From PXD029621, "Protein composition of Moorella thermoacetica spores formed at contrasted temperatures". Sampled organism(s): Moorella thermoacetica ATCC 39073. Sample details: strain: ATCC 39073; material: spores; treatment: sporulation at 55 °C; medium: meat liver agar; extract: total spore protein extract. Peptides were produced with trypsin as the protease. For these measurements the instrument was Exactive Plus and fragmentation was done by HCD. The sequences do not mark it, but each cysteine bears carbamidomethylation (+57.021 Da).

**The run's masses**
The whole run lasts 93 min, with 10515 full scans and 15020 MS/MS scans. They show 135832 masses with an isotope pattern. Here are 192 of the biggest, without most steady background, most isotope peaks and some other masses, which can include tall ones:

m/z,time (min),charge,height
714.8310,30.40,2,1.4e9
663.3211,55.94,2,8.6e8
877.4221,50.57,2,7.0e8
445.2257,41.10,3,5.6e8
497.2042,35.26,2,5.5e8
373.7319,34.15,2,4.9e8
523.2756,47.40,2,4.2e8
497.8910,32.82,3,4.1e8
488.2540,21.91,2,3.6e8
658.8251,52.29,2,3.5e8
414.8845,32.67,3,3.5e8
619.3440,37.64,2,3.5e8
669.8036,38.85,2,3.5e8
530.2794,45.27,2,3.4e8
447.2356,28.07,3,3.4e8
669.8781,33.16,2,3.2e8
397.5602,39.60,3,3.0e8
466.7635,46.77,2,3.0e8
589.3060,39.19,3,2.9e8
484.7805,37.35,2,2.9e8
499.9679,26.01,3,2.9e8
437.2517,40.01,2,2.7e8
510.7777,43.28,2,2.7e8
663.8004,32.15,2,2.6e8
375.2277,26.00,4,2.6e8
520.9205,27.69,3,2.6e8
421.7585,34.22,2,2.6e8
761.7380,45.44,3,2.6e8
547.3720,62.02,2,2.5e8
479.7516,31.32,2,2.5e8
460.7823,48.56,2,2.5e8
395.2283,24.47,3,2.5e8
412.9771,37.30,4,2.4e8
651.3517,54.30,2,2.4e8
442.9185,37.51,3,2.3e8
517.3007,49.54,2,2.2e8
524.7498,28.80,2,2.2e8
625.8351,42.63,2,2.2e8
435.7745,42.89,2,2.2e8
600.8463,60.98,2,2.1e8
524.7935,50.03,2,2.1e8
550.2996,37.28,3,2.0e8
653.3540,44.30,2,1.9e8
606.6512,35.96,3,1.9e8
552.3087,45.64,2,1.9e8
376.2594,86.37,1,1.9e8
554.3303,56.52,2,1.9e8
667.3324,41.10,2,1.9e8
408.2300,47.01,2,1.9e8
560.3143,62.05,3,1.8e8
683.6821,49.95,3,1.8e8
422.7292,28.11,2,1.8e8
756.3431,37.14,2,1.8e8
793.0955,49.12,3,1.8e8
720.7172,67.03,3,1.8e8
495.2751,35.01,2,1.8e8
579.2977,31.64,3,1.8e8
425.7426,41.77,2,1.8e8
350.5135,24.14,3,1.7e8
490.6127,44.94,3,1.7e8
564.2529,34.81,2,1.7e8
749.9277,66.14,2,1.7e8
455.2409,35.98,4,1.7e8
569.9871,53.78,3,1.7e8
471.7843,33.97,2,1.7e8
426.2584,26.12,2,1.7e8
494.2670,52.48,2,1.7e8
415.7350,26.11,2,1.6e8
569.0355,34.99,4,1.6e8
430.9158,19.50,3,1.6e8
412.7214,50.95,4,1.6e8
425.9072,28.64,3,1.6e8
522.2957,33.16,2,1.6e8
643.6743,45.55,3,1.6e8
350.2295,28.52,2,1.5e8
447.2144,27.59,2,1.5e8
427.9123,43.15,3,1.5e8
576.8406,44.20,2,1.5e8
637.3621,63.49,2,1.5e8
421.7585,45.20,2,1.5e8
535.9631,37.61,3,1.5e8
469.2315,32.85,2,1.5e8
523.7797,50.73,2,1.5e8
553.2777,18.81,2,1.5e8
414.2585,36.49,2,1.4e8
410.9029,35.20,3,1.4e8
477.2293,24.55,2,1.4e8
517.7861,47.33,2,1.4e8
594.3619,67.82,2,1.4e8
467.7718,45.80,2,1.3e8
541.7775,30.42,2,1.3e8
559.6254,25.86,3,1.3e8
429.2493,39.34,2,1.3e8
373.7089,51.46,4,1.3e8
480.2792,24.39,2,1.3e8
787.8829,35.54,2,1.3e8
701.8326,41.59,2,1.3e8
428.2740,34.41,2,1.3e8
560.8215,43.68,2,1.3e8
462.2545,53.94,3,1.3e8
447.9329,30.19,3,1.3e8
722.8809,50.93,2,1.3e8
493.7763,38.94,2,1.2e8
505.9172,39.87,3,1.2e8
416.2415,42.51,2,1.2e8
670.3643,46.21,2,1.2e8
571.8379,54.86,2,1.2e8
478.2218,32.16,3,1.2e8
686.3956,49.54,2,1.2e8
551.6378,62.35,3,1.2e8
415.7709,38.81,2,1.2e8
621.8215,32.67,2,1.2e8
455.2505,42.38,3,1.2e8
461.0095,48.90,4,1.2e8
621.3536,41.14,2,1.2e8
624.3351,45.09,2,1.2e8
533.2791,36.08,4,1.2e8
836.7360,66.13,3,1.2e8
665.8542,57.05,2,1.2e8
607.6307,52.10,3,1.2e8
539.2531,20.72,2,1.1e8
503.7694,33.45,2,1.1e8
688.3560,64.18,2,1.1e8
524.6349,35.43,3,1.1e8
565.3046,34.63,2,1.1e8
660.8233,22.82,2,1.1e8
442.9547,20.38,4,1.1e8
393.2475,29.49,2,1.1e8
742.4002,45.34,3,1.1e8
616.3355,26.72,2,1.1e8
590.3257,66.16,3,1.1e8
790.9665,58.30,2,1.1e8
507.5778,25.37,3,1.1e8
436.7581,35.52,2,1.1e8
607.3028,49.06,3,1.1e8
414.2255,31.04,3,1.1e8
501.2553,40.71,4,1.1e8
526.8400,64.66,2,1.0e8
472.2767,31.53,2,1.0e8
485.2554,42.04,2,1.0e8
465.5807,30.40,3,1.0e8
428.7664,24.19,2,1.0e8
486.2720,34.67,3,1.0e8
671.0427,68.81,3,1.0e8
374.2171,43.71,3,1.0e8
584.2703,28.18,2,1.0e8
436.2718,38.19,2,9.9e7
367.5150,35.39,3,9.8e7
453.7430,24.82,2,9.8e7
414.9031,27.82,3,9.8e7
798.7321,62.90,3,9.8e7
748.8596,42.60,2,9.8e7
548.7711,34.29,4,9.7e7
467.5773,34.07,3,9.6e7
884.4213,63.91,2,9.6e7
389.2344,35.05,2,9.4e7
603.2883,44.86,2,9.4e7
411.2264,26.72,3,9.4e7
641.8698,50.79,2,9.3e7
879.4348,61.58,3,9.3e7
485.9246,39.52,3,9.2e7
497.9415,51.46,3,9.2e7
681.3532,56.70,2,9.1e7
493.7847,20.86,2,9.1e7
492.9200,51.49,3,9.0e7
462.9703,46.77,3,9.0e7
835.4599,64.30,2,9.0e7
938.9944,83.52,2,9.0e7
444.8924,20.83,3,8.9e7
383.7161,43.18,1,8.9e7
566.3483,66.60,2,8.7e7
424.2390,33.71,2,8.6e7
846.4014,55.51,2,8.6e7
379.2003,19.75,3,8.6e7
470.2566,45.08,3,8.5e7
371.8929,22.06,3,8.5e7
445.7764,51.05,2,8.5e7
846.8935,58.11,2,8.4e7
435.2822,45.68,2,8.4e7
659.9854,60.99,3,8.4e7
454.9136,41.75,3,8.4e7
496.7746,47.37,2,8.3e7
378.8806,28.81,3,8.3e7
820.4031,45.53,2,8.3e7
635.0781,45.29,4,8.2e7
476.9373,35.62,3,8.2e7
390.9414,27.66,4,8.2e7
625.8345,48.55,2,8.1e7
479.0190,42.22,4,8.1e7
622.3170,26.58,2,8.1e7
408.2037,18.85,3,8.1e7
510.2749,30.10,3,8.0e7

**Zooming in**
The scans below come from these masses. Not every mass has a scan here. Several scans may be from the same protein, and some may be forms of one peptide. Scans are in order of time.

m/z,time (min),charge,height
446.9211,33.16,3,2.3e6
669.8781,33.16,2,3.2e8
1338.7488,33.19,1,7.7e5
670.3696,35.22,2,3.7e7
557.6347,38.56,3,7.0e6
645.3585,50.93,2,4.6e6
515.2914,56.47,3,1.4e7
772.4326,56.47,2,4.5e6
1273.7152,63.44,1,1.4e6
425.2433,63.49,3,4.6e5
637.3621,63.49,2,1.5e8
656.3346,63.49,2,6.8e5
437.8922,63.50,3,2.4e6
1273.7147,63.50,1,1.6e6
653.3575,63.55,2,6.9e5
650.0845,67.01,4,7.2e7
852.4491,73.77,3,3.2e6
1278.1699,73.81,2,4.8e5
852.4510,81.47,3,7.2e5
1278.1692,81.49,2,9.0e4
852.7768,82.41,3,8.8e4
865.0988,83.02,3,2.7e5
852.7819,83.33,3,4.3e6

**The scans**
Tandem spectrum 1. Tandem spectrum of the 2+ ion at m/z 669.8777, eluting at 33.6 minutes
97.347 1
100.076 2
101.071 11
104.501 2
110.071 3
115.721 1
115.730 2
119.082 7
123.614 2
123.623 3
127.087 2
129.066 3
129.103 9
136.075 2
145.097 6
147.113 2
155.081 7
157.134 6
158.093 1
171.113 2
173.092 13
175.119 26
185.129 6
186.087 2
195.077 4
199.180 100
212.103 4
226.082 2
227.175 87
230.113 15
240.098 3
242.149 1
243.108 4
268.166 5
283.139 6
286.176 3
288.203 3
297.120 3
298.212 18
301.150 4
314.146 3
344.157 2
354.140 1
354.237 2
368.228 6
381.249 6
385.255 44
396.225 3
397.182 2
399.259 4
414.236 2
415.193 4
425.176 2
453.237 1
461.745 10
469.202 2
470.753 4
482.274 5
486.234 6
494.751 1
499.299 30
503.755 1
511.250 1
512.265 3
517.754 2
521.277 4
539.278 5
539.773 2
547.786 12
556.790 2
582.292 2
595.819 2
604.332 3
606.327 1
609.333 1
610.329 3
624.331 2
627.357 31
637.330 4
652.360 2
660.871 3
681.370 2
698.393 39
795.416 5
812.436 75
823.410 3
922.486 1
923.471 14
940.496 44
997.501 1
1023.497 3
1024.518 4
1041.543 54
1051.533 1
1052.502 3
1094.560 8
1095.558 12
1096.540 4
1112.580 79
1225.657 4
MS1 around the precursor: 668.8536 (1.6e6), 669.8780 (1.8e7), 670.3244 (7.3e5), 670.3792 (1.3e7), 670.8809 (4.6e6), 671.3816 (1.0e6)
Peaks accounted for:
  175.119 y1 +R
  288.203 y2 +I
  385.255 y3 +P
  499.299 y4 +N
  627.357 y5 +Q
  698.393 y6 +A
  812.436 y7 +N
  940.496 y8 +Q
  470.753 y8++
  1041.543 y9 +T
  521.277 y9++
  1112.580 y10 +A
  556.790 y10++
  1225.657 y11 +L
  227.175 b2 +LL
  298.212 b3 +A
  399.259 b4 +T
  158.093 y1-NH3
  368.228 y3-NH3
  482.274 y4-NH3
  610.329 y5-NH3
  681.370 y6-NH3
  795.416 y7-NH3
  923.471 y8-NH3
  1024.518 y9-NH3
  512.265 y9-H2O++
  1094.560 y10-H2O
  1095.558 y10-NH3
  547.786 y10-H2O++
  604.332 y11-H2O++
  381.249 b4-H2O
  624.331 b6-NH3
  199.180 a2
  660.871 parent-H2O++
  145.097 int AT-CO
  155.081 int AT-H2O
  157.134 int LA-CO
  173.092 int AT
  185.129 int LA
  186.087 int NA
  212.103 int NP
  230.113 int TQ
  243.108 int QN
  268.166 int LAT-H2O
  283.139 int ATQ-H2O
  286.176 int LAT
  301.150 int ATQ
  314.146 int QNA
  344.157 int TQN
  414.236 int LATQ
  415.193 int ATQN
  101.071 imm. Q
Best match: LLATQNAQNPIR (near certain)
Source protein: Carbon monoxide dehydrogenase/acetyl-CoA synthase subunit beta (P27989)

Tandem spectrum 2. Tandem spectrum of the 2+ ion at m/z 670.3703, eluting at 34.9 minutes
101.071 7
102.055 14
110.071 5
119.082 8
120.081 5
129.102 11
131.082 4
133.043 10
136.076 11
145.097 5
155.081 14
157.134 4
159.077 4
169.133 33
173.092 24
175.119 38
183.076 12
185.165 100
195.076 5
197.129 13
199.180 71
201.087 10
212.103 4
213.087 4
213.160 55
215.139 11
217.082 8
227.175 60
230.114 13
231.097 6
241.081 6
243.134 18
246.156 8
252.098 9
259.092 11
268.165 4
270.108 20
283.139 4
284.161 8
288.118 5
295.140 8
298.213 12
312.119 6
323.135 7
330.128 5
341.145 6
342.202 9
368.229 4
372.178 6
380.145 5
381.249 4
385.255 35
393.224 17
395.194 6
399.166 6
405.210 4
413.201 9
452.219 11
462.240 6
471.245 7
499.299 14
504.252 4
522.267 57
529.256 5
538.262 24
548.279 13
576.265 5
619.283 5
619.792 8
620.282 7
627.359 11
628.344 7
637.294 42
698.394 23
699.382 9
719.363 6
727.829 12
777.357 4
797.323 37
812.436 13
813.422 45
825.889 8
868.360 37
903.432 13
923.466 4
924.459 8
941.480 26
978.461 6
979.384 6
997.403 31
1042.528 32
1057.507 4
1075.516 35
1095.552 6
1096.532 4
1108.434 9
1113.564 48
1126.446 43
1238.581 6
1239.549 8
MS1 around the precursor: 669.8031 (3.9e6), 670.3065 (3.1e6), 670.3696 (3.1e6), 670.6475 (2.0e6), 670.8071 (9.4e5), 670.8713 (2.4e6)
Relative to scan 1, the neutral mass is about 0.99 Da heavier. The peaks in common include that scan's b2, b3, y1, y3, y4, y5 and y6. Moved by the same mass, divided by the ion's charge: that scan's y7 to 813.422, y8 to 941.480, y8++ to 471.245, y9 to 1042.528, y10 to 1113.564.
Peaks accounted for:
  175.119 y1 +R
  385.255 y3 +PI
  499.299 y4 +N
  627.359 y5 +Q
  698.394 y6 +A
  813.422 y7 +N[Deamidated]
  941.480 y8 +Q
  471.245 y8++
  1042.528 y9 +T
  1113.564 y10 +A
  227.175 b2 +LL
  298.213 b3 +A
  368.229 y3-NH3
  924.459 y8-NH3
  1095.552 y10-H2O
  1096.532 y10-NH3
  548.279 y10-H2O++
  381.249 b4-H2O
  199.180 a2
  101.071 imm. Q
Best match: LLATQN[Deamidated]AQNPIR (very likely)
Source protein: Carbon monoxide dehydrogenase/acetyl-CoA synthase subunit beta (P27989)

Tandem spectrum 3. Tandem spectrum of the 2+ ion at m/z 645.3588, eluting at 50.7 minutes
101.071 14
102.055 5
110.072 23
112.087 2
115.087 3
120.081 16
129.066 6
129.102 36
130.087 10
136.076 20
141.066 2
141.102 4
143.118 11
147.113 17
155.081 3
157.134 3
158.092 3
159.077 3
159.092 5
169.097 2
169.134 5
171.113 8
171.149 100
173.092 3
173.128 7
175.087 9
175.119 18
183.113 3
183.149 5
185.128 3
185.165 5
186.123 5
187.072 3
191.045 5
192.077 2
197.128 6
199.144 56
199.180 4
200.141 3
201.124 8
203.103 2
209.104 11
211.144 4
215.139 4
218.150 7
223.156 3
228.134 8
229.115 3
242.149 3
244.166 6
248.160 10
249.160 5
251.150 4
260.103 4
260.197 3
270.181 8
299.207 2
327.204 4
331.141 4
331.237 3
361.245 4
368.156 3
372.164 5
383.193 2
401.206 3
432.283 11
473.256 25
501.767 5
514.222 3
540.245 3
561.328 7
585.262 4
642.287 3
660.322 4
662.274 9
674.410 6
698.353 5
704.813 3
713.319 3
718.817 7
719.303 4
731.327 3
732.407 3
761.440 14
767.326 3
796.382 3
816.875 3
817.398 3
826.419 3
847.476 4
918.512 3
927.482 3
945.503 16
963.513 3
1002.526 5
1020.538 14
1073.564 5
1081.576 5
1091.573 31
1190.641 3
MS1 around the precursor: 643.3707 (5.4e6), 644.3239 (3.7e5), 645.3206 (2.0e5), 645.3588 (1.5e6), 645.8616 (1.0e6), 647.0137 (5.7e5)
Peaks accounted for:
  147.113 y1 +K
  248.160 y2 +T
  361.245 y3 +L
  432.283 y4 +A
  561.328 y5 +E
  674.410 y6 +L
  761.440 y7 +S
  963.513 y8 +W[Oxidation]
  1020.538 y9 +G
  1091.573 y10 +A
  1190.641 y11 +V
  199.144 b2 +VV
  270.181 b3 +A
  327.204 b4 +G
  129.102 y1-H2O
  130.087 y1-NH3
  945.503 y8-H2O
  473.256 y8-H2O++
  1002.526 y9-H2O
  501.767 y9-H2O++
  1073.564 y10-H2O
  171.149 a2
  299.207 a4
  101.071 int AG-CO
  129.066 int AG
  143.118 int VA-CO
  157.134 int AL-CO
  171.113 int VA
  173.128 int SL-CO
  183.113 int SL-H2O
  185.128 int AL
  197.128 int LT-H2O
  201.124 int SL
  215.139 int LT
  228.134 int VAG
  260.103 int GW[Oxidation]
  331.141 int AGW[Oxidation]
  401.206 int SLEA
  102.055 imm. E
  159.092 imm. W
Best match: VVAGW[Oxidation]SLEALTK (very likely)
Source protein: Carbon monoxide dehydrogenase/acetyl-CoA synthase subunit beta (P27989)

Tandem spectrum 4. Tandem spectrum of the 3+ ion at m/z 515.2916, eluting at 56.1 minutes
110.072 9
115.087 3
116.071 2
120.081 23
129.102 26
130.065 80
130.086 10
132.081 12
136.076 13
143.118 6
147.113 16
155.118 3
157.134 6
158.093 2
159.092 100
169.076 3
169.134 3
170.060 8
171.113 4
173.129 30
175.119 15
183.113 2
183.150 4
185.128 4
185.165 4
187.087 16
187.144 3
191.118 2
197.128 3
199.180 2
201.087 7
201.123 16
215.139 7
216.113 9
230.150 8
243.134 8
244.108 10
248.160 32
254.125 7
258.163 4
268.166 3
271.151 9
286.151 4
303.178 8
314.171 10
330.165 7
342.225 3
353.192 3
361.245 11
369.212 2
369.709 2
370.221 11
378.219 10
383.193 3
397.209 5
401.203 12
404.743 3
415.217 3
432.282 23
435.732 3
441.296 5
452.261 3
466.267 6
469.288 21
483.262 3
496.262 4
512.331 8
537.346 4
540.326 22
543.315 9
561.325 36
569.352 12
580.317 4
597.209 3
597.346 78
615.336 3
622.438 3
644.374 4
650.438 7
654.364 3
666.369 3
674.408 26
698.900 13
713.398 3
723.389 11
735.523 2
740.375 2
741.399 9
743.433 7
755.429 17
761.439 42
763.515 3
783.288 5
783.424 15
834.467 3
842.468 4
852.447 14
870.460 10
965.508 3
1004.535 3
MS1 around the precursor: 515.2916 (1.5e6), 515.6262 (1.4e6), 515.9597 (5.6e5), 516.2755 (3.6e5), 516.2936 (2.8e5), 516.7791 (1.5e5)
Compared with scan 3, the neutral mass is about 254.15 Da heavier. Recurring here: that scan's y1, y2, y3, y4, y5, y6 and y7.
Peaks accounted for:
  147.113 y1 +K
  248.160 y2 +T
  361.245 y3 +L
  432.282 y4 +A
  561.325 y5 +E
  674.408 y6 +L
  761.439 y7 +S
  1004.535 y9 +GW
  271.151 b2 +NR
  370.221 b3 +V
  469.288 b4 +V
  540.326 b5 +A
  597.346 b6 +G
  783.424 b7 +W
  870.460 b8 +S
  435.732 b8++
  129.102 y1-H2O
  130.086 y1-NH3
  230.150 y2-H2O
  116.071 y2-NH3++
  543.315 y5-H2O
  743.433 y7-H2O
  254.125 b2-NH3
  353.192 b3-NH3
  452.261 b4-NH3
  580.317 b6-NH3
  852.447 b8-H2O
  342.225 a3
  441.296 a4
  512.331 a5
  569.352 a6
  755.429 a7
  842.468 a8
  143.118 int VA-CO
  157.134 int AL-CO
  171.113 int VA
  173.129 int SL-CO
  183.113 int SL-H2O
  185.128 int AL
  187.144 int LT-CO
  197.128 int LT-H2O
  201.087 int EA
  201.123 int SL
  215.139 int LT
  216.113 int GW-CO
  243.134 int LE
  244.108 int GW
  314.171 int LEA
  330.165 int SLE
  401.203 int SLEA
  415.217 int EALT
  159.092 imm. W
Best match: NRVVAGWSLEALTK (near certain)
Source protein: Carbon monoxide dehydrogenase/acetyl-CoA synthase subunit beta (P27989)

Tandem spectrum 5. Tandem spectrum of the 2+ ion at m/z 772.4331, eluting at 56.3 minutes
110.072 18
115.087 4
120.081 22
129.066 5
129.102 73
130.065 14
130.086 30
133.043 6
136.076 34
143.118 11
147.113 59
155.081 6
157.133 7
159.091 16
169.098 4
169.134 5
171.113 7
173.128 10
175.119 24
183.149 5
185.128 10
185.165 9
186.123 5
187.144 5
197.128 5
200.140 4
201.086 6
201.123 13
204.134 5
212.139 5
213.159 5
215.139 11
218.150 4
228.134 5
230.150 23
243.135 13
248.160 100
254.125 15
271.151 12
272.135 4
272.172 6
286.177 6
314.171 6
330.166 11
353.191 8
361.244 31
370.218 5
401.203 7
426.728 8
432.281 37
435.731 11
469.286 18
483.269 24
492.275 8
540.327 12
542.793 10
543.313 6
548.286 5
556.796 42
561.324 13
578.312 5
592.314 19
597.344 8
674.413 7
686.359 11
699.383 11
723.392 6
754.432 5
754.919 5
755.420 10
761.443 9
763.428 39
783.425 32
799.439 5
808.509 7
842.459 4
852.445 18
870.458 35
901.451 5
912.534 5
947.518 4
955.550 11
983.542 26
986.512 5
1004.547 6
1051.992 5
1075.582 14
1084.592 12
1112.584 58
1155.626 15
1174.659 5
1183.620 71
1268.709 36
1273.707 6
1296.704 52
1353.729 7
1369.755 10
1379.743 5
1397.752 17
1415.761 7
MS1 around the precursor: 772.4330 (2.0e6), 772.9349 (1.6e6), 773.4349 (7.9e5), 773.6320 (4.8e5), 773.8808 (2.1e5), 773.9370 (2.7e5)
Same neutral mass as scan 4, in a different charge state and at about the same time. The peaks in common include that scan's y1, y2, y3, y4, y5, y6, y7 and y9.
Peaks accounted for:
  147.113 y1 +K
  248.160 y2 +T
  361.244 y3 +L
  432.281 y4 +A
  561.324 y5 +E
  674.413 y6 +L
  761.443 y7 +S
  947.518 y8 +W
  1004.547 y9 +G
  1075.582 y10 +A
  1273.707 y12 +VV
  271.151 b2 +NR
  370.218 b3 +V
  469.286 b4 +V
  540.327 b5 +A
  597.344 b6 +G
  783.425 b7 +W
  870.458 b8 +S
  435.731 b8++
  983.542 b9 +L
  492.275 b9++
  1112.584 b10 +E
  556.796 b10++
  1183.620 b11 +A
  592.314 b11++
  1296.704 b12 +L
  1397.752 b13 +T
  699.383 b13++
  129.102 y1-H2O
  130.086 y1-NH3
  230.150 y2-H2O
  543.313 y5-H2O
  254.125 b2-NH3
  353.191 b3-NH3
  852.445 b8-H2O
  426.728 b8-H2O++
  483.269 b9-H2O++
  548.286 b10-NH3++
  1379.743 b13-H2O
  842.459 a8
  955.550 a9
  1084.592 a10
  1155.626 a11
  1268.709 a12
  1369.755 a13
  763.428 parent-H2O++
  129.066 int AG
  143.118 int VA-CO
  157.133 int AL-CO
  171.113 int VA
  173.128 int SL-CO
  185.128 int AL
  187.144 int LT-CO
  197.128 int LT-H2O
  201.086 int EA
  201.123 int SL
  215.139 int LT
  228.134 int VAG
  243.135 int LE
  286.177 int ALT
  314.171 int LEA
  330.166 int SLE
  401.203 int SLEA
  159.091 imm. W
Best match: NRVVAGWSLEALTK (near certain)
Source protein: Carbon monoxide dehydrogenase/acetyl-CoA synthase subunit beta (P27989)

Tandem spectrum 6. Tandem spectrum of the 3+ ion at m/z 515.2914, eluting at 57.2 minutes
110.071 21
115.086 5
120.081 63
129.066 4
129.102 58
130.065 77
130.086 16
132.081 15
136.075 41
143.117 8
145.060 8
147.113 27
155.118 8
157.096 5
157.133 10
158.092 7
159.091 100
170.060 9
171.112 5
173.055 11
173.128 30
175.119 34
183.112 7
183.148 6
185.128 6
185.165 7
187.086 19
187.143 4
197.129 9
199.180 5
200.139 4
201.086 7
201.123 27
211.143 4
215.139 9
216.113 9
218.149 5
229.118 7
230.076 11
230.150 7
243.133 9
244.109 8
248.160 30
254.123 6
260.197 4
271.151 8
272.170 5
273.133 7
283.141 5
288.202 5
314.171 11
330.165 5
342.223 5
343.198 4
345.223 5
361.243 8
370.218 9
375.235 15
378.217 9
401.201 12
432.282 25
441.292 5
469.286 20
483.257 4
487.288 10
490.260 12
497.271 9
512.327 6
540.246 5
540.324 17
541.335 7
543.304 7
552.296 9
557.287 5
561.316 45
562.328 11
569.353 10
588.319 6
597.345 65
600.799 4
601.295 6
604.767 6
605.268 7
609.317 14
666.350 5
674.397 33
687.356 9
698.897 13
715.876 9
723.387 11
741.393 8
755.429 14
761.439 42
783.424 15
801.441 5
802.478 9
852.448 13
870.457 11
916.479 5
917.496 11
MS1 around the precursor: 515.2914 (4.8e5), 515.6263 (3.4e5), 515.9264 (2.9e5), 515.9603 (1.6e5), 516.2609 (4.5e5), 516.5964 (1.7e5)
Same precursor as scan 4. The peaks in common include that scan's b6, b7, b8, y1, y2, y3, y4 and y7.
Peaks accounted for:
  147.113 y1 +K
  248.160 y2 +T
  361.243 y3 +L
  432.282 y4 +A
  761.439 y7 +SLE
  271.151 b2 +NR
  370.218 b3 +V
  469.286 b4 +V
  540.324 b5 +A
  597.345 b6 +G
  783.424 b7 +W
  870.457 b8 +S
  129.102 y1-H2O
  130.086 y1-NH3
  230.150 y2-H2O
  254.123 b2-NH3
  852.448 b8-H2O
  342.223 a3
  441.292 a4
  512.327 a5
  569.353 a6
  755.429 a7
  314.171 int LEA
  330.165 int SLE
  401.201 int SLEA
  159.091 imm. W
Best match: NRVVAGWSLEALTK (near certain)
Source protein: Carbon monoxide dehydrogenase/acetyl-CoA synthase subunit beta (P27989)
Probable co-eluting peptide: DGGVNWDKLADTVR/3 at m/z 515.93, with b2 173.055, y1 175.119, b3 230.076, y3 375.235, y4 490.260, y7 802.478

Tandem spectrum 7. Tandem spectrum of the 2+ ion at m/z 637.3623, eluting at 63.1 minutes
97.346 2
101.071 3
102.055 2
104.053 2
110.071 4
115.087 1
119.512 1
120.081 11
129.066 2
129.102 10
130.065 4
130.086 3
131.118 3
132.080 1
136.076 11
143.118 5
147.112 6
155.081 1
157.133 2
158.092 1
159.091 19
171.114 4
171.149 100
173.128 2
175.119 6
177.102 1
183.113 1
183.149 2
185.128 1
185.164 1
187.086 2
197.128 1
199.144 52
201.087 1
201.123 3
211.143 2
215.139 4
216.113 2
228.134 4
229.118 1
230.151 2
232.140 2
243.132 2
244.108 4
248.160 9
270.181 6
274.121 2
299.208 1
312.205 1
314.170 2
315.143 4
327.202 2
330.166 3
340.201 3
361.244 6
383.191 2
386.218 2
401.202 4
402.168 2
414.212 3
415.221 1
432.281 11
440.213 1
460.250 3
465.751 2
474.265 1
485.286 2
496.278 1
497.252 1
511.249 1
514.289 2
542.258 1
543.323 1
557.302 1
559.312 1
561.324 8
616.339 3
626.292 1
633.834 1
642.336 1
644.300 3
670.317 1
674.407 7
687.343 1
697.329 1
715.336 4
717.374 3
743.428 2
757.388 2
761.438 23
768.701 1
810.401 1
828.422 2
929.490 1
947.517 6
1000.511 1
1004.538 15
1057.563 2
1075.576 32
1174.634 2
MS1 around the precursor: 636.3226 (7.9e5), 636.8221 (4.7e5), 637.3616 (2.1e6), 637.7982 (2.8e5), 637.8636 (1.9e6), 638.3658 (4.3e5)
Against scan 3, the neutral mass is about 15.99 Da lighter. Recurring here: scan 3's b4, y1, y2, y3, y4, y5, y6 and y7. Moved by the same mass: that scan's y8 to 947.517, y9 to 1004.538, y10 to 1075.576, y11 to 1174.634.
Peaks accounted for:
  147.112 y1 +K
  248.160 y2 +T
  361.244 y3 +L
  432.281 y4 +A
  561.324 y5 +E
  674.407 y6 +L
  761.438 y7 +S
  947.517 y8 +W
  474.265 y8++
  1004.538 y9 +G
  1075.576 y10 +A
  1174.634 y11 +V
  199.144 b2 +VV
  270.181 b3 +A
  327.202 b4 +G
  129.102 y1-H2O
  130.086 y1-NH3
  230.151 y2-H2O
  743.428 y7-H2O
  465.751 y8-NH3++
  1057.563 y10-H2O
  171.149 a2
  299.208 a4
  101.071 int AG-CO
  129.066 int AG
  143.118 int VA-CO
  157.133 int AL-CO
  171.114 int VA
  173.128 int SL-CO
  183.113 int SL-H2O
  185.128 int AL
  197.128 int LT-H2O
  201.087 int EA
  201.123 int SL
  215.139 int LT
  216.113 int GW-CO
  228.134 int VAG
  243.132 int LE
  244.108 int GW
  314.170 int LEA
  315.143 int AGW
  330.166 int SLE
  401.202 int SLEA
  414.212 int VAGW
  415.221 int EALT
  102.055 imm. E
  159.091 imm. W
Best match: VVAGWSLEALTK (near certain)
Source protein: Carbon monoxide dehydrogenase/acetyl-CoA synthase subunit beta (P27989)

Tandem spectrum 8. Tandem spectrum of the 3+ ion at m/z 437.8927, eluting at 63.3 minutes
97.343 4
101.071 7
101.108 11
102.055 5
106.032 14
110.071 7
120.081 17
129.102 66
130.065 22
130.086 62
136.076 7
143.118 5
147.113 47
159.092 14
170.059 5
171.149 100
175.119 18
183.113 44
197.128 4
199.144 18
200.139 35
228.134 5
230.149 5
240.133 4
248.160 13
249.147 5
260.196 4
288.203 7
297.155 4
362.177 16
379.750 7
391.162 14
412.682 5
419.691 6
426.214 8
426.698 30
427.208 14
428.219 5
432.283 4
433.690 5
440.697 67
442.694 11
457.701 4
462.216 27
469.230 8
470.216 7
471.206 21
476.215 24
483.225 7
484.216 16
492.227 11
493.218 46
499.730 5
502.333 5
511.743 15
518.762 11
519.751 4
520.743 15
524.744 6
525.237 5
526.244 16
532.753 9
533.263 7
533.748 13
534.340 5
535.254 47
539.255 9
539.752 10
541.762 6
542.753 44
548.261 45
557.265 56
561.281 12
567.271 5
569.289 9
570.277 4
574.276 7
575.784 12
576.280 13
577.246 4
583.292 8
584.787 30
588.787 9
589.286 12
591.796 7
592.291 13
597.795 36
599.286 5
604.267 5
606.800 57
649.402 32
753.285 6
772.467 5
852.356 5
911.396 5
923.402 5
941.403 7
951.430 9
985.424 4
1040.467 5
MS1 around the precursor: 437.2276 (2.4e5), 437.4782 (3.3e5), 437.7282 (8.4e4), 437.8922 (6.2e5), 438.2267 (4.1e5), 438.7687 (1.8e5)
Compared with scan 7, this peptide measures about 37.95 Da heavier. Recurring here: that scan's b2, y1, y2 and y4.
Peaks accounted for:
  147.113 y1 +K
  248.160 y2 +T
  432.283 y4 +AL
  557.265 y10++
  606.800 y11++ +V
  199.144 b2 +VV
  951.430 b9
  129.102 y1-H2O
  130.086 y1-NH3
  230.149 y2-H2O
  548.261 y10-H2O++
  597.795 y11-H2O++
  171.149 a2
  228.134 int VAG
  101.108 imm. K
  159.092 imm. W
Best match: VVAGWSLEALTK and a calcium ion in place of two protons (+37.947 Da), position not fixed by the fragments (very likely)
Source protein: Carbon monoxide dehydrogenase/acetyl-CoA synthase subunit beta (P27989)

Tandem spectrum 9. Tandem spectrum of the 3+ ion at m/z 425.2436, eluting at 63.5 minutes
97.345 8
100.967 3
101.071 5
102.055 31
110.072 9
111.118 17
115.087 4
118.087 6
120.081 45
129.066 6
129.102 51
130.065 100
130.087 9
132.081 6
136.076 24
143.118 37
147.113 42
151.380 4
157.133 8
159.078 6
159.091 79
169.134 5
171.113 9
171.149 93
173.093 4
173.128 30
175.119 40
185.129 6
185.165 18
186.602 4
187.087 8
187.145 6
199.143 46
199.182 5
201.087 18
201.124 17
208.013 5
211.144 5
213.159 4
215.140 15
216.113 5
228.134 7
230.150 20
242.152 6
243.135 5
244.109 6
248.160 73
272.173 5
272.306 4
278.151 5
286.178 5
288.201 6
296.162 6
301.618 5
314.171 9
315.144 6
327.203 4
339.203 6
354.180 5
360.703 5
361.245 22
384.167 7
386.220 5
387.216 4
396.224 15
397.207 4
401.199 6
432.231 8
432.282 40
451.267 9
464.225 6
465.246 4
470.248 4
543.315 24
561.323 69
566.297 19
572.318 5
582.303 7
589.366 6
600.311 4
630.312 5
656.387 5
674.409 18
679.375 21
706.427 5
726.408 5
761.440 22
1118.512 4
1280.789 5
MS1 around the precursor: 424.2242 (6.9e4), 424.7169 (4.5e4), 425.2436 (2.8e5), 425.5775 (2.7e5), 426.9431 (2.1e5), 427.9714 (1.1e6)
Same neutral mass as scan 7, in a different charge state and at about the same time. Recurring here: scan 7's b4, y1, y2, y3, y4, y5, y6 and y7.
Peaks accounted for:
  147.113 y1 +K
  248.160 y2 +T
  361.245 y3 +L
  432.282 y4 +A
  561.323 y5 +E
  674.409 y6 +L
  761.440 y7 +S
  199.143 b2 +VV
  327.203 b4 +AG
  600.311 b6 +WS
  129.102 y1-H2O
  130.087 y1-NH3
  230.150 y2-H2O
  543.315 y5-H2O
  582.303 b6-H2O
  171.149 a2
  572.318 a6
  101.071 int AG-CO
  129.066 int AG
  143.118 int VA-CO
  157.133 int AL-CO
  171.113 int VA
  173.093 int EA-CO
  173.128 int SL-CO
  185.129 int AL
  187.145 int LT-CO
  201.087 int EA
  201.124 int SL
  215.140 int LT
  216.113 int GW-CO
  228.134 int VAG
  243.135 int LE
  244.109 int GW
  286.178 int ALT
  296.162 int LEA-H2O
  314.171 int LEA
  315.144 int AGW
  102.055 imm. E
  159.091 imm. W
Best match: VVAGWSLEALTK (near certain)
Source protein: Carbon monoxide dehydrogenase/acetyl-CoA synthase subunit beta (P27989)

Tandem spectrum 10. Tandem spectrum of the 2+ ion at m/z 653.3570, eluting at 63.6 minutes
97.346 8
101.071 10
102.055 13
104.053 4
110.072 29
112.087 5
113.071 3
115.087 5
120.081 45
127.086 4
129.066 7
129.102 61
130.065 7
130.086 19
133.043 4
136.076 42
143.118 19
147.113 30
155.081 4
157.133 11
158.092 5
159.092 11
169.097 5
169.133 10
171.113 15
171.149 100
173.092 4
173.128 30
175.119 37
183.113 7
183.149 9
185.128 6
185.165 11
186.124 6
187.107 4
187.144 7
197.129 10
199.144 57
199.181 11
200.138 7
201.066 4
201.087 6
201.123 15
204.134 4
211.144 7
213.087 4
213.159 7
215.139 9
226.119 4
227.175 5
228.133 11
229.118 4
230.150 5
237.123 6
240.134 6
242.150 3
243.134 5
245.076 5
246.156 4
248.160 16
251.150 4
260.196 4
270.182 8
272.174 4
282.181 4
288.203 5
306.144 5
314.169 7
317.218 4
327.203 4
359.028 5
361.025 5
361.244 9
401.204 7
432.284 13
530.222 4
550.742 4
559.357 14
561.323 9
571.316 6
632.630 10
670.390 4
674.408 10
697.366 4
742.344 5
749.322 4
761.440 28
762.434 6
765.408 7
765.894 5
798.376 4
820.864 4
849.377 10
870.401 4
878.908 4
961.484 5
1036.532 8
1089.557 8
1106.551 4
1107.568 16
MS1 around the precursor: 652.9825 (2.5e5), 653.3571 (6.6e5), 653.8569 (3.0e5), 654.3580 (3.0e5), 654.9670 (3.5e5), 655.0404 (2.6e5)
Against scan 7, the neutral mass is about 31.99 Da heavier. Shared peaks include scan 7's b4, y1, y2, y3, y4, y5, y6 and y7. Shifted by that mass: scan 7's y9 to 1036.532, y10 to 1107.568.
Peaks accounted for:
  147.113 y1 +K
  248.160 y2 +T
  361.244 y3 +L
  432.284 y4 +A
  561.323 y5 +E
  674.408 y6 +L
  761.440 y7 +S
  1036.532 y9 +GW[Dioxidation]
  1107.568 y10 +A
  199.144 b2 +VV
  270.182 b3 +A
  327.203 b4 +G
  129.102 y1-H2O
  130.086 y1-NH3
  230.150 y2-H2O
  1089.557 y10-H2O
  171.149 a2
  228.133 int VAG
  314.169 int LEA
  401.204 int SLEA
  102.055 imm. E
  159.092 imm. W
Best match: VVAGW[Dioxidation]SLEALTK (very likely)
Source protein: Carbon monoxide dehydrogenase/acetyl-CoA synthase subunit beta (P27989)

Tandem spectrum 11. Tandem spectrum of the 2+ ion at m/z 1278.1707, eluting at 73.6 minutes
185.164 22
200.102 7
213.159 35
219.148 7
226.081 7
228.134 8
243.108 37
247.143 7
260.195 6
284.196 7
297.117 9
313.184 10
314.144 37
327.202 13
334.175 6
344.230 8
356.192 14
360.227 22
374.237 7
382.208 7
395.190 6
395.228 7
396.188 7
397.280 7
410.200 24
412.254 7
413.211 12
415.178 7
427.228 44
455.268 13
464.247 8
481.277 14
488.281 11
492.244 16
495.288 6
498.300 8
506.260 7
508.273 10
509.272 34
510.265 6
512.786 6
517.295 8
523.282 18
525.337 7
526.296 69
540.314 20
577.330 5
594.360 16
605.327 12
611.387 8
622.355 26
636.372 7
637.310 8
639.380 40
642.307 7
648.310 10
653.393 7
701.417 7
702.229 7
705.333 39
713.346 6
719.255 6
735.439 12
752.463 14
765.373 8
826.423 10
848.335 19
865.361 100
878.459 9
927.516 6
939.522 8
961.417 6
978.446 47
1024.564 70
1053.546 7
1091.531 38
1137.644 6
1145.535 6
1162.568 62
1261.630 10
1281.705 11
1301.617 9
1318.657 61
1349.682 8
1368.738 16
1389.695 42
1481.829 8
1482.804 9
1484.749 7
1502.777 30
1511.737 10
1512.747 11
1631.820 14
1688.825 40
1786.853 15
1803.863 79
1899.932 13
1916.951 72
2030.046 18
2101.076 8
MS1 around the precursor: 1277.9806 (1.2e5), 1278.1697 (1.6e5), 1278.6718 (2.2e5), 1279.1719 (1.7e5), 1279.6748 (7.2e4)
Peaks accounted for:
  260.195 y2 +LK
  374.237 y3 +N
  488.281 y4 +N
  648.310 y5 +C
  705.333 y6 +G
  865.361 y7 +C
  978.446 y8 +I
  1091.531 y9 +L
  1162.568 y10 +A
  1261.630 y11 +V
  1318.657 y12 +G
  1389.695 y13 +A
  1502.777 y14 +L
  1631.820 y15 +E
  1688.825 y16 +G
  1803.863 y17 +D
  1916.951 y18 +L
  2030.046 y19 +I
  2101.076 y20 +A
  213.159 b2 +VL
  327.202 b3 +N
  526.296 b5 +QA
  639.380 b6 +I
  752.463 b7 +L
  1053.546 b10 +DGE
  848.335 y7-NH3
  961.417 y8-NH3
  1145.535 y10-NH3
  1301.617 y12-NH3
  1786.853 y17-NH3
  1899.932 y18-NH3
  509.272 b5-NH3
  622.355 b6-NH3
  735.439 b7-NH3
  185.164 a2
  498.300 a5
  611.387 a6
  200.102 int QA
  228.134 int LN
  243.108 int NQ
  284.196 int VAL
  313.184 int QAI
  314.144 int NQA
  356.192 int LNQ
  397.280 int VALI
  415.178 int LDGE
  427.228 int LNQA
Best match: VLNQAILDGELAGVALICGCNNLK (near certain)
Source protein: Carbon monoxide dehydrogenase/acetyl-CoA synthase subunit beta (P27989)

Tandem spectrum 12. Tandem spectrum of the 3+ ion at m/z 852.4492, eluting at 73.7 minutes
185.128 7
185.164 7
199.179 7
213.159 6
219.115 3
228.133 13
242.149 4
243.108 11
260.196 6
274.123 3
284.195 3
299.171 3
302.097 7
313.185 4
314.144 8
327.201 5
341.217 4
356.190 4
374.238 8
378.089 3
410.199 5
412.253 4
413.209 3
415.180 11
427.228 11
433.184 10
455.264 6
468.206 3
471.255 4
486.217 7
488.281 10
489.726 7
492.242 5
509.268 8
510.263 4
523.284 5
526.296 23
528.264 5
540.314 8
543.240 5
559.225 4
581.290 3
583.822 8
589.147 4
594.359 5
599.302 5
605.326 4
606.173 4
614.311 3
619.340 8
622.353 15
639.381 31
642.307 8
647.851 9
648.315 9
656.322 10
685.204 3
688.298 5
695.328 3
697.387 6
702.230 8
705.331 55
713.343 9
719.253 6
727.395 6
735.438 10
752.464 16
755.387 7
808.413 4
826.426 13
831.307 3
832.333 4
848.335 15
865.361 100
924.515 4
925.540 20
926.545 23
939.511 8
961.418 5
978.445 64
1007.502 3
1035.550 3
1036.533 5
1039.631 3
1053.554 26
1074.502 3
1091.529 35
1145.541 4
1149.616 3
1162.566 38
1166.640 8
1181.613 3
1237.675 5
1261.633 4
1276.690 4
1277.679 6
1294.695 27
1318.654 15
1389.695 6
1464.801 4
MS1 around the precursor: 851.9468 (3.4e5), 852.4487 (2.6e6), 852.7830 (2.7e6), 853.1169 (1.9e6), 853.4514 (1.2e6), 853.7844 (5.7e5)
The same neutral mass as scan 11, in a different charge state and at about the same time. Shared peaks include that scan's y6, y7, y8, y9, y10, y11, y12 and y13.
Peaks accounted for:
  260.196 y2 +LK
  374.238 y3 +N
  488.281 y4 +N
  648.315 y5 +C
  705.331 y6 +G
  865.361 y7 +C
  433.184 y7++
  978.445 y8 +I
  489.726 y8++
  1091.529 y9 +L
  1162.566 y10 +A
  1261.633 y11 +V
  1318.654 y12 +G
  1389.695 y13 +A
  213.159 b2 +VL
  327.201 b3 +N
  455.264 b4 +Q
  526.296 b5 +A
  639.381 b6 +I
  752.464 b7 +L
  924.515 b9 +DG
  1053.554 b10 +E
  1166.640 b11 +L
  1237.675 b12 +A
  1294.695 b13 +G
  1464.801 b15 +VA
  471.255 y4-NH3
  848.335 y7-NH3
  961.418 y8-NH3
  1074.502 y9-NH3
  1145.541 y10-NH3
  509.268 b5-NH3
  622.353 b6-NH3
  735.438 b7-NH3
  1035.550 b10-H2O
  1036.533 b10-NH3
  1149.616 b11-NH3
  1276.690 b13-H2O
  1277.679 b13-NH3
  185.164 a2
  185.128 int AI
  228.133 int LN
  242.149 int LAG
  243.108 int NQ
  274.123 int IC
  284.195 int VAL
  299.171 int AGVA
  302.097 int DGE
  313.185 int QAI
  314.144 int NQA
  341.217 int LAGV
  356.190 int LNQ
  378.089 int CGC
  415.180 int LDGE
  427.228 int LNQA
Best match: VLNQAILDGELAGVALICGCNNLK (near certain)
Source protein: Carbon monoxide dehydrogenase/acetyl-CoA synthase subunit beta (P27989)

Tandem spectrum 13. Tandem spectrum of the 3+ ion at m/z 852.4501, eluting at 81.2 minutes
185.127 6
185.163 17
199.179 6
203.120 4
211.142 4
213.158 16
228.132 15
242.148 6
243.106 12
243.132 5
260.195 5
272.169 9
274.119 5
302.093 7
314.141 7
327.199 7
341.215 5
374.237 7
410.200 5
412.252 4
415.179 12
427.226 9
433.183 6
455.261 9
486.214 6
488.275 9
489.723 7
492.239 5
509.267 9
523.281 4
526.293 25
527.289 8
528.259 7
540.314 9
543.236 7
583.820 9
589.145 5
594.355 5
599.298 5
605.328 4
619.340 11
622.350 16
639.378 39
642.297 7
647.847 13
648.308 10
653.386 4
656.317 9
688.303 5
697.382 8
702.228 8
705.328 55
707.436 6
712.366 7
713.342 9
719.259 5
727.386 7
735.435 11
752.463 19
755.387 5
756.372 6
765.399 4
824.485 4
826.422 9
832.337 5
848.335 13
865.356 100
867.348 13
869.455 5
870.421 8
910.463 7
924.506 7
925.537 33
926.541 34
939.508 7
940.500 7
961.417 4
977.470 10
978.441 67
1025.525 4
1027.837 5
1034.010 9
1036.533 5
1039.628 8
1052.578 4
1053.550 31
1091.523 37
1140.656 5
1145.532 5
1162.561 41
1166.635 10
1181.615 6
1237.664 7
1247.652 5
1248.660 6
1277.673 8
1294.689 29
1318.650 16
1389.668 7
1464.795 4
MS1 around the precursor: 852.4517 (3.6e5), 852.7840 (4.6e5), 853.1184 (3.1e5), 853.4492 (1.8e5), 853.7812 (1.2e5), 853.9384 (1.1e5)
Same neutral mass as scan 11, in a different charge state, but 8 min later. Shared peaks include scan 11's y4, y5, y6, y7, y8, y9, y10 and y12.
Peaks accounted for:
  260.195 y2 +LK
  374.237 y3 +N
  488.275 y4 +N
  648.308 y5 +C
  705.328 y6 +G
  865.356 y7 +C
  433.183 y7++
  978.441 y8 +I
  489.723 y8++
  1091.523 y9 +L
  1162.561 y10 +A
  1318.650 y12 +GV
  213.158 b2 +VL
  327.199 b3 +N
  455.261 b4 +Q
  526.293 b5 +A
  639.378 b6 +I
  752.463 b7 +L
  924.506 b9 +DG
  1053.550 b10 +E
  1166.635 b11 +L
  1237.664 b12 +A
  1294.689 b13 +G
  1464.795 b15 +VA
  688.303 y6-NH3
  848.335 y7-NH3
  961.417 y8-NH3
  1145.532 y10-NH3
  509.267 b5-NH3
  622.350 b6-NH3
  735.435 b7-NH3
  1277.673 b13-NH3
  185.163 a2
  185.127 int AI
  228.132 int LN
  242.148 int LAG
  243.106 int NQ
  243.132 int EL
  274.119 int IC
  302.093 int DGE
  314.141 int NQA
  341.215 int LAGV
  415.179 int LDGE
  427.226 int LNQA
Best match: VLNQAILDGELAGVALICGCNNLK (near certain)
Source protein: Carbon monoxide dehydrogenase/acetyl-CoA synthase subunit beta (P27989)

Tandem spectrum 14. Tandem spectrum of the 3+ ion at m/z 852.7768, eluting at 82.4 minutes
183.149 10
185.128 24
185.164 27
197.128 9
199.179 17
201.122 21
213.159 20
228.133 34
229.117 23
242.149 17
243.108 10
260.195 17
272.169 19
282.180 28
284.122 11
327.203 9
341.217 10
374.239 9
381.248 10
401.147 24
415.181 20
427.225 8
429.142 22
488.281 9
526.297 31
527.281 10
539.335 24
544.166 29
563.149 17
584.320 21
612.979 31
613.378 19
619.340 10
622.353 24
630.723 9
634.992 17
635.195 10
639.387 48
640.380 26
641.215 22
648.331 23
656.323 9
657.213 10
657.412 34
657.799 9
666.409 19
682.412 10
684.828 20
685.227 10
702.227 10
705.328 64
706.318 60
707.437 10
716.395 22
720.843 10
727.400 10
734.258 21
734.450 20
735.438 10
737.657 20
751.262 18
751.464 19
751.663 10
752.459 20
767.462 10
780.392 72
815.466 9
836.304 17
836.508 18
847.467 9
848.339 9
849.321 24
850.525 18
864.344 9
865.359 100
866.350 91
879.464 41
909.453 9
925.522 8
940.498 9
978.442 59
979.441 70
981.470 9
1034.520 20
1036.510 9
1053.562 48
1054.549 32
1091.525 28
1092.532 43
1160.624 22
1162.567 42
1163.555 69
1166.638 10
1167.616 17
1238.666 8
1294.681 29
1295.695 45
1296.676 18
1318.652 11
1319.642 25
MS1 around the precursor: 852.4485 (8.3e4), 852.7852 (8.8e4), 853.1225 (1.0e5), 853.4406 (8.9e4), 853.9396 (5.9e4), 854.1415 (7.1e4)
Against scan 13, this peptide measures about 0.98 Da heavier. Shared peaks include that scan's b5, b6, b7, b10, b11, b13, y2 and y3. Moved by the same mass: that scan's y6 to 706.318, y7 to 866.350, y8 to 979.441, y10 to 1163.555, y12 to 1319.642.
Peaks accounted for:
  260.195 y2 +LK
  374.239 y3 +N
  706.318 y6 +GCN[Deamidated]
  866.350 y7 +C
  979.441 y8 +I
  1163.555 y10 +AL
  1319.642 y12 +GV
  213.159 b2 +VL
  327.203 b3 +N
  526.297 b5 +QA
  639.387 b6 +I
  752.459 b7 +L
  1053.562 b10 +DGE
  1166.638 b11 +L
  1294.681 b13 +AG
  849.321 y7-NH3
  622.353 b6-NH3
  734.450 b7-H2O
  735.438 b7-NH3
  185.164 a2
  228.133 int AGV
  242.149 int LAG
  341.217 int LAGV
  415.181 int LDGE
Best match: VLNQAILDGELAGVALICGCN[Deamidated]NLK (likely)
Source protein: Carbon monoxide dehydrogenase/acetyl-CoA synthase subunit beta (P27989), if the peptide is right

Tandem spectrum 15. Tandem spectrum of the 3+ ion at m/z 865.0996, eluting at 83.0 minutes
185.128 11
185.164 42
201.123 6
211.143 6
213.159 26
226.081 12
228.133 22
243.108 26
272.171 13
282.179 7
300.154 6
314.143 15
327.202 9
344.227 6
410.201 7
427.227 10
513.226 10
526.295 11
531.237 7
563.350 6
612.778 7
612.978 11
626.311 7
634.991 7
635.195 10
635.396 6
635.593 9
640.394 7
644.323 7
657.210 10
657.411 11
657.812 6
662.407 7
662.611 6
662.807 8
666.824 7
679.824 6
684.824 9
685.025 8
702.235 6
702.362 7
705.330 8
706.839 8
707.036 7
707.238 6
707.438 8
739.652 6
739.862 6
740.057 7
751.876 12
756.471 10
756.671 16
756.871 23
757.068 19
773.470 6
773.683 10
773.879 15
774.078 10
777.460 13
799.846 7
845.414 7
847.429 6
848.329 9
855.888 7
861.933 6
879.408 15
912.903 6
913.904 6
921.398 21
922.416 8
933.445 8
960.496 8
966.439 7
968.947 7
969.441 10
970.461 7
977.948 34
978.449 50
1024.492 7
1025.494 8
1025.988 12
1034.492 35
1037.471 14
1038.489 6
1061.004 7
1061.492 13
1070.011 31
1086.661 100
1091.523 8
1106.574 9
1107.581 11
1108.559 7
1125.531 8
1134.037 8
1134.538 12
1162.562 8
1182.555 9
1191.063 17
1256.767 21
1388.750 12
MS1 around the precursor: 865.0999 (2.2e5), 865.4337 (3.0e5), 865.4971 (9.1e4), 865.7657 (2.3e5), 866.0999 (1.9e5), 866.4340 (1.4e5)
Peaks accounted for:
  705.330 y6
  978.449 y8 +IC
  1091.523 y9 +L
  1162.562 y10 +A
  977.948 y18++
  1034.492 y19++ +I
  1070.011 y20++ +A
  1134.037 y21++ +Q
  1191.063 y22++ +N
  213.159 b2 +VL
  327.202 b3 +N
  526.295 b5 +QA
  848.329 y7-NH3
  912.903 y17-NH3++
  968.947 y18-H2O++
  969.441 y18-NH3++
  1025.494 y19-H2O++
  1025.988 y19-NH3++
  1061.004 y20-H2O++
  1061.492 y20-NH3++
  1125.531 y21-NH3++
  1182.555 y22-NH3++
  185.164 a2
  228.133 int AGV
  300.154 int GEL
  314.143 int NQA
  427.227 int LNQA
  1134.538 y21++ isotope
Best match: VLNQAILDGELAGVALICGCNNLK plus a calcium ion in place of two protons (+37.947 Da), site not determined (toss-up)
Source protein: Carbon monoxide dehydrogenase/acetyl-CoA synthase subunit beta (P27989), if the peptide is right

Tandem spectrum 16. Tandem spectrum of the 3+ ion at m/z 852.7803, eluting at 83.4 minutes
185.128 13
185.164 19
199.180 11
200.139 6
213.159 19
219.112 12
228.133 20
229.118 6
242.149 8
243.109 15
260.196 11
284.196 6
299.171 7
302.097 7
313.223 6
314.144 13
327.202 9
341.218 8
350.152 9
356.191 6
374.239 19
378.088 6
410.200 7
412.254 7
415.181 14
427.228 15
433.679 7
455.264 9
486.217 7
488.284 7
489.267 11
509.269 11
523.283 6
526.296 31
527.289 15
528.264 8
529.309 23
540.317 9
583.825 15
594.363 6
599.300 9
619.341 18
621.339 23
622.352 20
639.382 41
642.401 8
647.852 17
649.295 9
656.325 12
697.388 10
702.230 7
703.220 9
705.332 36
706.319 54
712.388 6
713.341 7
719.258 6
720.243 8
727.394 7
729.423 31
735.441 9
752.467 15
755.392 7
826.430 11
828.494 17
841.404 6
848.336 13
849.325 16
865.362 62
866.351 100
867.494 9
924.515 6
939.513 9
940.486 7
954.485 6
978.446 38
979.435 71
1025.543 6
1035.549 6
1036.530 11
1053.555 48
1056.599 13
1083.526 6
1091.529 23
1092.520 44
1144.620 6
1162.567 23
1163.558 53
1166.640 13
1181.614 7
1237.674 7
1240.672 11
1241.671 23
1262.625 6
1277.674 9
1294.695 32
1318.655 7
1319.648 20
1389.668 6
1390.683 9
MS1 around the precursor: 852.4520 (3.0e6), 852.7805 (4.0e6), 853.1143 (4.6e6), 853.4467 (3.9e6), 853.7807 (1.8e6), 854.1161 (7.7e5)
Compared with scan 13, the neutral mass is about 0.99 Da heavier. Shared peaks include that scan's b7, b9, b10, b11, b12, b13, y2 and y3. Moved by the same mass, divided by the ion's charge: that scan's y4 to 489.267, y5 to 649.295, y6 to 706.319, y7 to 866.351, y7++ to 433.679.
Peaks accounted for:
  260.196 y2 +LK
  374.239 y3 +N
  489.267 y4 +N[Deamidated]
  649.295 y5 +C
  706.319 y6 +G
  866.351 y7 +C
  433.679 y7++
  979.435 y8 +I
  1092.520 y9 +L
  1163.558 y10 +A
  1262.625 y11 +V
  1319.648 y12 +G
  1390.683 y13 +A
  213.159 b2 +VL
  327.202 b3 +N
  455.264 b4 +Q
  526.296 b5 +A
  639.382 b6 +I
  752.467 b7 +L
  867.494 b8 +D
  924.515 b9 +G
  1053.555 b10 +E
  1166.640 b11 +L
  1237.674 b12 +A
  1294.695 b13 +G
  849.325 y7-NH3
  509.269 b5-NH3
  622.352 b6-NH3
  735.441 b7-NH3
  1035.549 b10-H2O
  1036.530 b10-NH3
  1277.674 b13-NH3
  185.164 a2
  185.128 int AI
  200.139 int LN-CO
  228.133 int LN
  229.118 int LD
  242.149 int LAG
  243.109 int NQ
  284.196 int VAL
  299.171 int AGVA
  302.097 int DGE
  314.144 int NQA
  341.218 int LAGV
  356.191 int LNQ
  378.088 int CGC
  415.181 int LDGE
  427.228 int LNQA
Best match: VLNQAILDGELAGVALICGCN[Deamidated]NLK (very likely)
Source protein: Carbon monoxide dehydrogenase/acetyl-CoA synthase subunit beta (P27989)

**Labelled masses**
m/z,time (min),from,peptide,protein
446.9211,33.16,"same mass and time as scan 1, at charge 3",LLATQNAQNPIR,Carbon monoxide dehydrogenase/acetyl-CoA synthase subunit beta (P27989)
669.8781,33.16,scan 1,LLATQNAQNPIR,Carbon monoxide dehydrogenase/acetyl-CoA synthase subunit beta (P27989)
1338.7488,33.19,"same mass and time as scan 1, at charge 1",LLATQNAQNPIR,Carbon monoxide dehydrogenase/acetyl-CoA synthase subunit beta (P27989)
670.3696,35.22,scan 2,LLATQN[Deamidated]AQNPIR,Carbon monoxide dehydrogenase/acetyl-CoA synthase subunit beta (P27989)
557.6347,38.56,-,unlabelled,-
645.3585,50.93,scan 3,VVAGW[Oxidation]SLEALTK,Carbon monoxide dehydrogenase/acetyl-CoA synthase subunit beta (P27989)
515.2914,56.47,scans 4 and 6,NRVVAGWSLEALTK,Carbon monoxide dehydrogenase/acetyl-CoA synthase subunit beta (P27989)
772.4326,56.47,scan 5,NRVVAGWSLEALTK,Carbon monoxide dehydrogenase/acetyl-CoA synthase subunit beta (P27989)
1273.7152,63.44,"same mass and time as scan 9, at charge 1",VVAGWSLEALTK,Carbon monoxide dehydrogenase/acetyl-CoA synthase subunit beta (P27989)
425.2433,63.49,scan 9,VVAGWSLEALTK,Carbon monoxide dehydrogenase/acetyl-CoA synthase subunit beta (P27989)
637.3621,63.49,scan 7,VVAGWSLEALTK,Carbon monoxide dehydrogenase/acetyl-CoA synthase subunit beta (P27989)
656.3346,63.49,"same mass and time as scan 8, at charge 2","VVAGWSLEALTK and a calcium ion in place of two protons (+37.947 Da), position not fixed by the fragments",Carbon monoxide dehydrogenase/acetyl-CoA synthase subunit beta (P27989)
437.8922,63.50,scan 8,VVAGWSLEALTK with a calcium ion in place of two protons (+37.947 Da) (unlocalised),Carbon monoxide dehydrogenase/acetyl-CoA synthase subunit beta (P27989)
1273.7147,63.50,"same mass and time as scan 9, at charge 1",VVAGWSLEALTK,Carbon monoxide dehydrogenase/acetyl-CoA synthase subunit beta (P27989)
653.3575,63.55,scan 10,VVAGW[Dioxidation]SLEALTK,Carbon monoxide dehydrogenase/acetyl-CoA synthase subunit beta (P27989)
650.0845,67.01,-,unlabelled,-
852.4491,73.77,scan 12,VLNQAILDGELAGVALICGCNNLK,Carbon monoxide dehydrogenase/acetyl-CoA synthase subunit beta (P27989)
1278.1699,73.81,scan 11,VLNQAILDGELAGVALICGCNNLK,Carbon monoxide dehydrogenase/acetyl-CoA synthase subunit beta (P27989)
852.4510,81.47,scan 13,VLNQAILDGELAGVALICGCNNLK,Carbon monoxide dehydrogenase/acetyl-CoA synthase subunit beta (P27989)
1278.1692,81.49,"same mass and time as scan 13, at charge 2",VLNQAILDGELAGVALICGCNNLK,Carbon monoxide dehydrogenase/acetyl-CoA synthase subunit beta (P27989)
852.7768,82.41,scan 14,VLNQAILDGELAGVALICGCN[Deamidated]NLK (uncertain),"Carbon monoxide dehydrogenase/acetyl-CoA synthase subunit beta (P27989), if the peptide is right"
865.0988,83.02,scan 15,VLNQAILDGELAGVALICGCNNLK with a calcium ion in place of two protons (+37.947 Da); the site is not settled (only a guess),"Carbon monoxide dehydrogenase/acetyl-CoA synthase subunit beta (P27989), if the peptide is right"
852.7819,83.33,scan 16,VLNQAILDGELAGVALICGCN[Deamidated]NLK,Carbon monoxide dehydrogenase/acetyl-CoA synthase subunit beta (P27989)

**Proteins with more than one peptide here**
- Scans 1, 2, 3, 4, 5, 6, 7, 8, 9, 10, 11, 12, 13 and 16: 4 peptides of Carbon monoxide dehydrogenase/acetyl-CoA synthase subunit beta (P27989). These scans cover residues 425-474 of its 674 residues. Scans 14 and 15 may belong here too.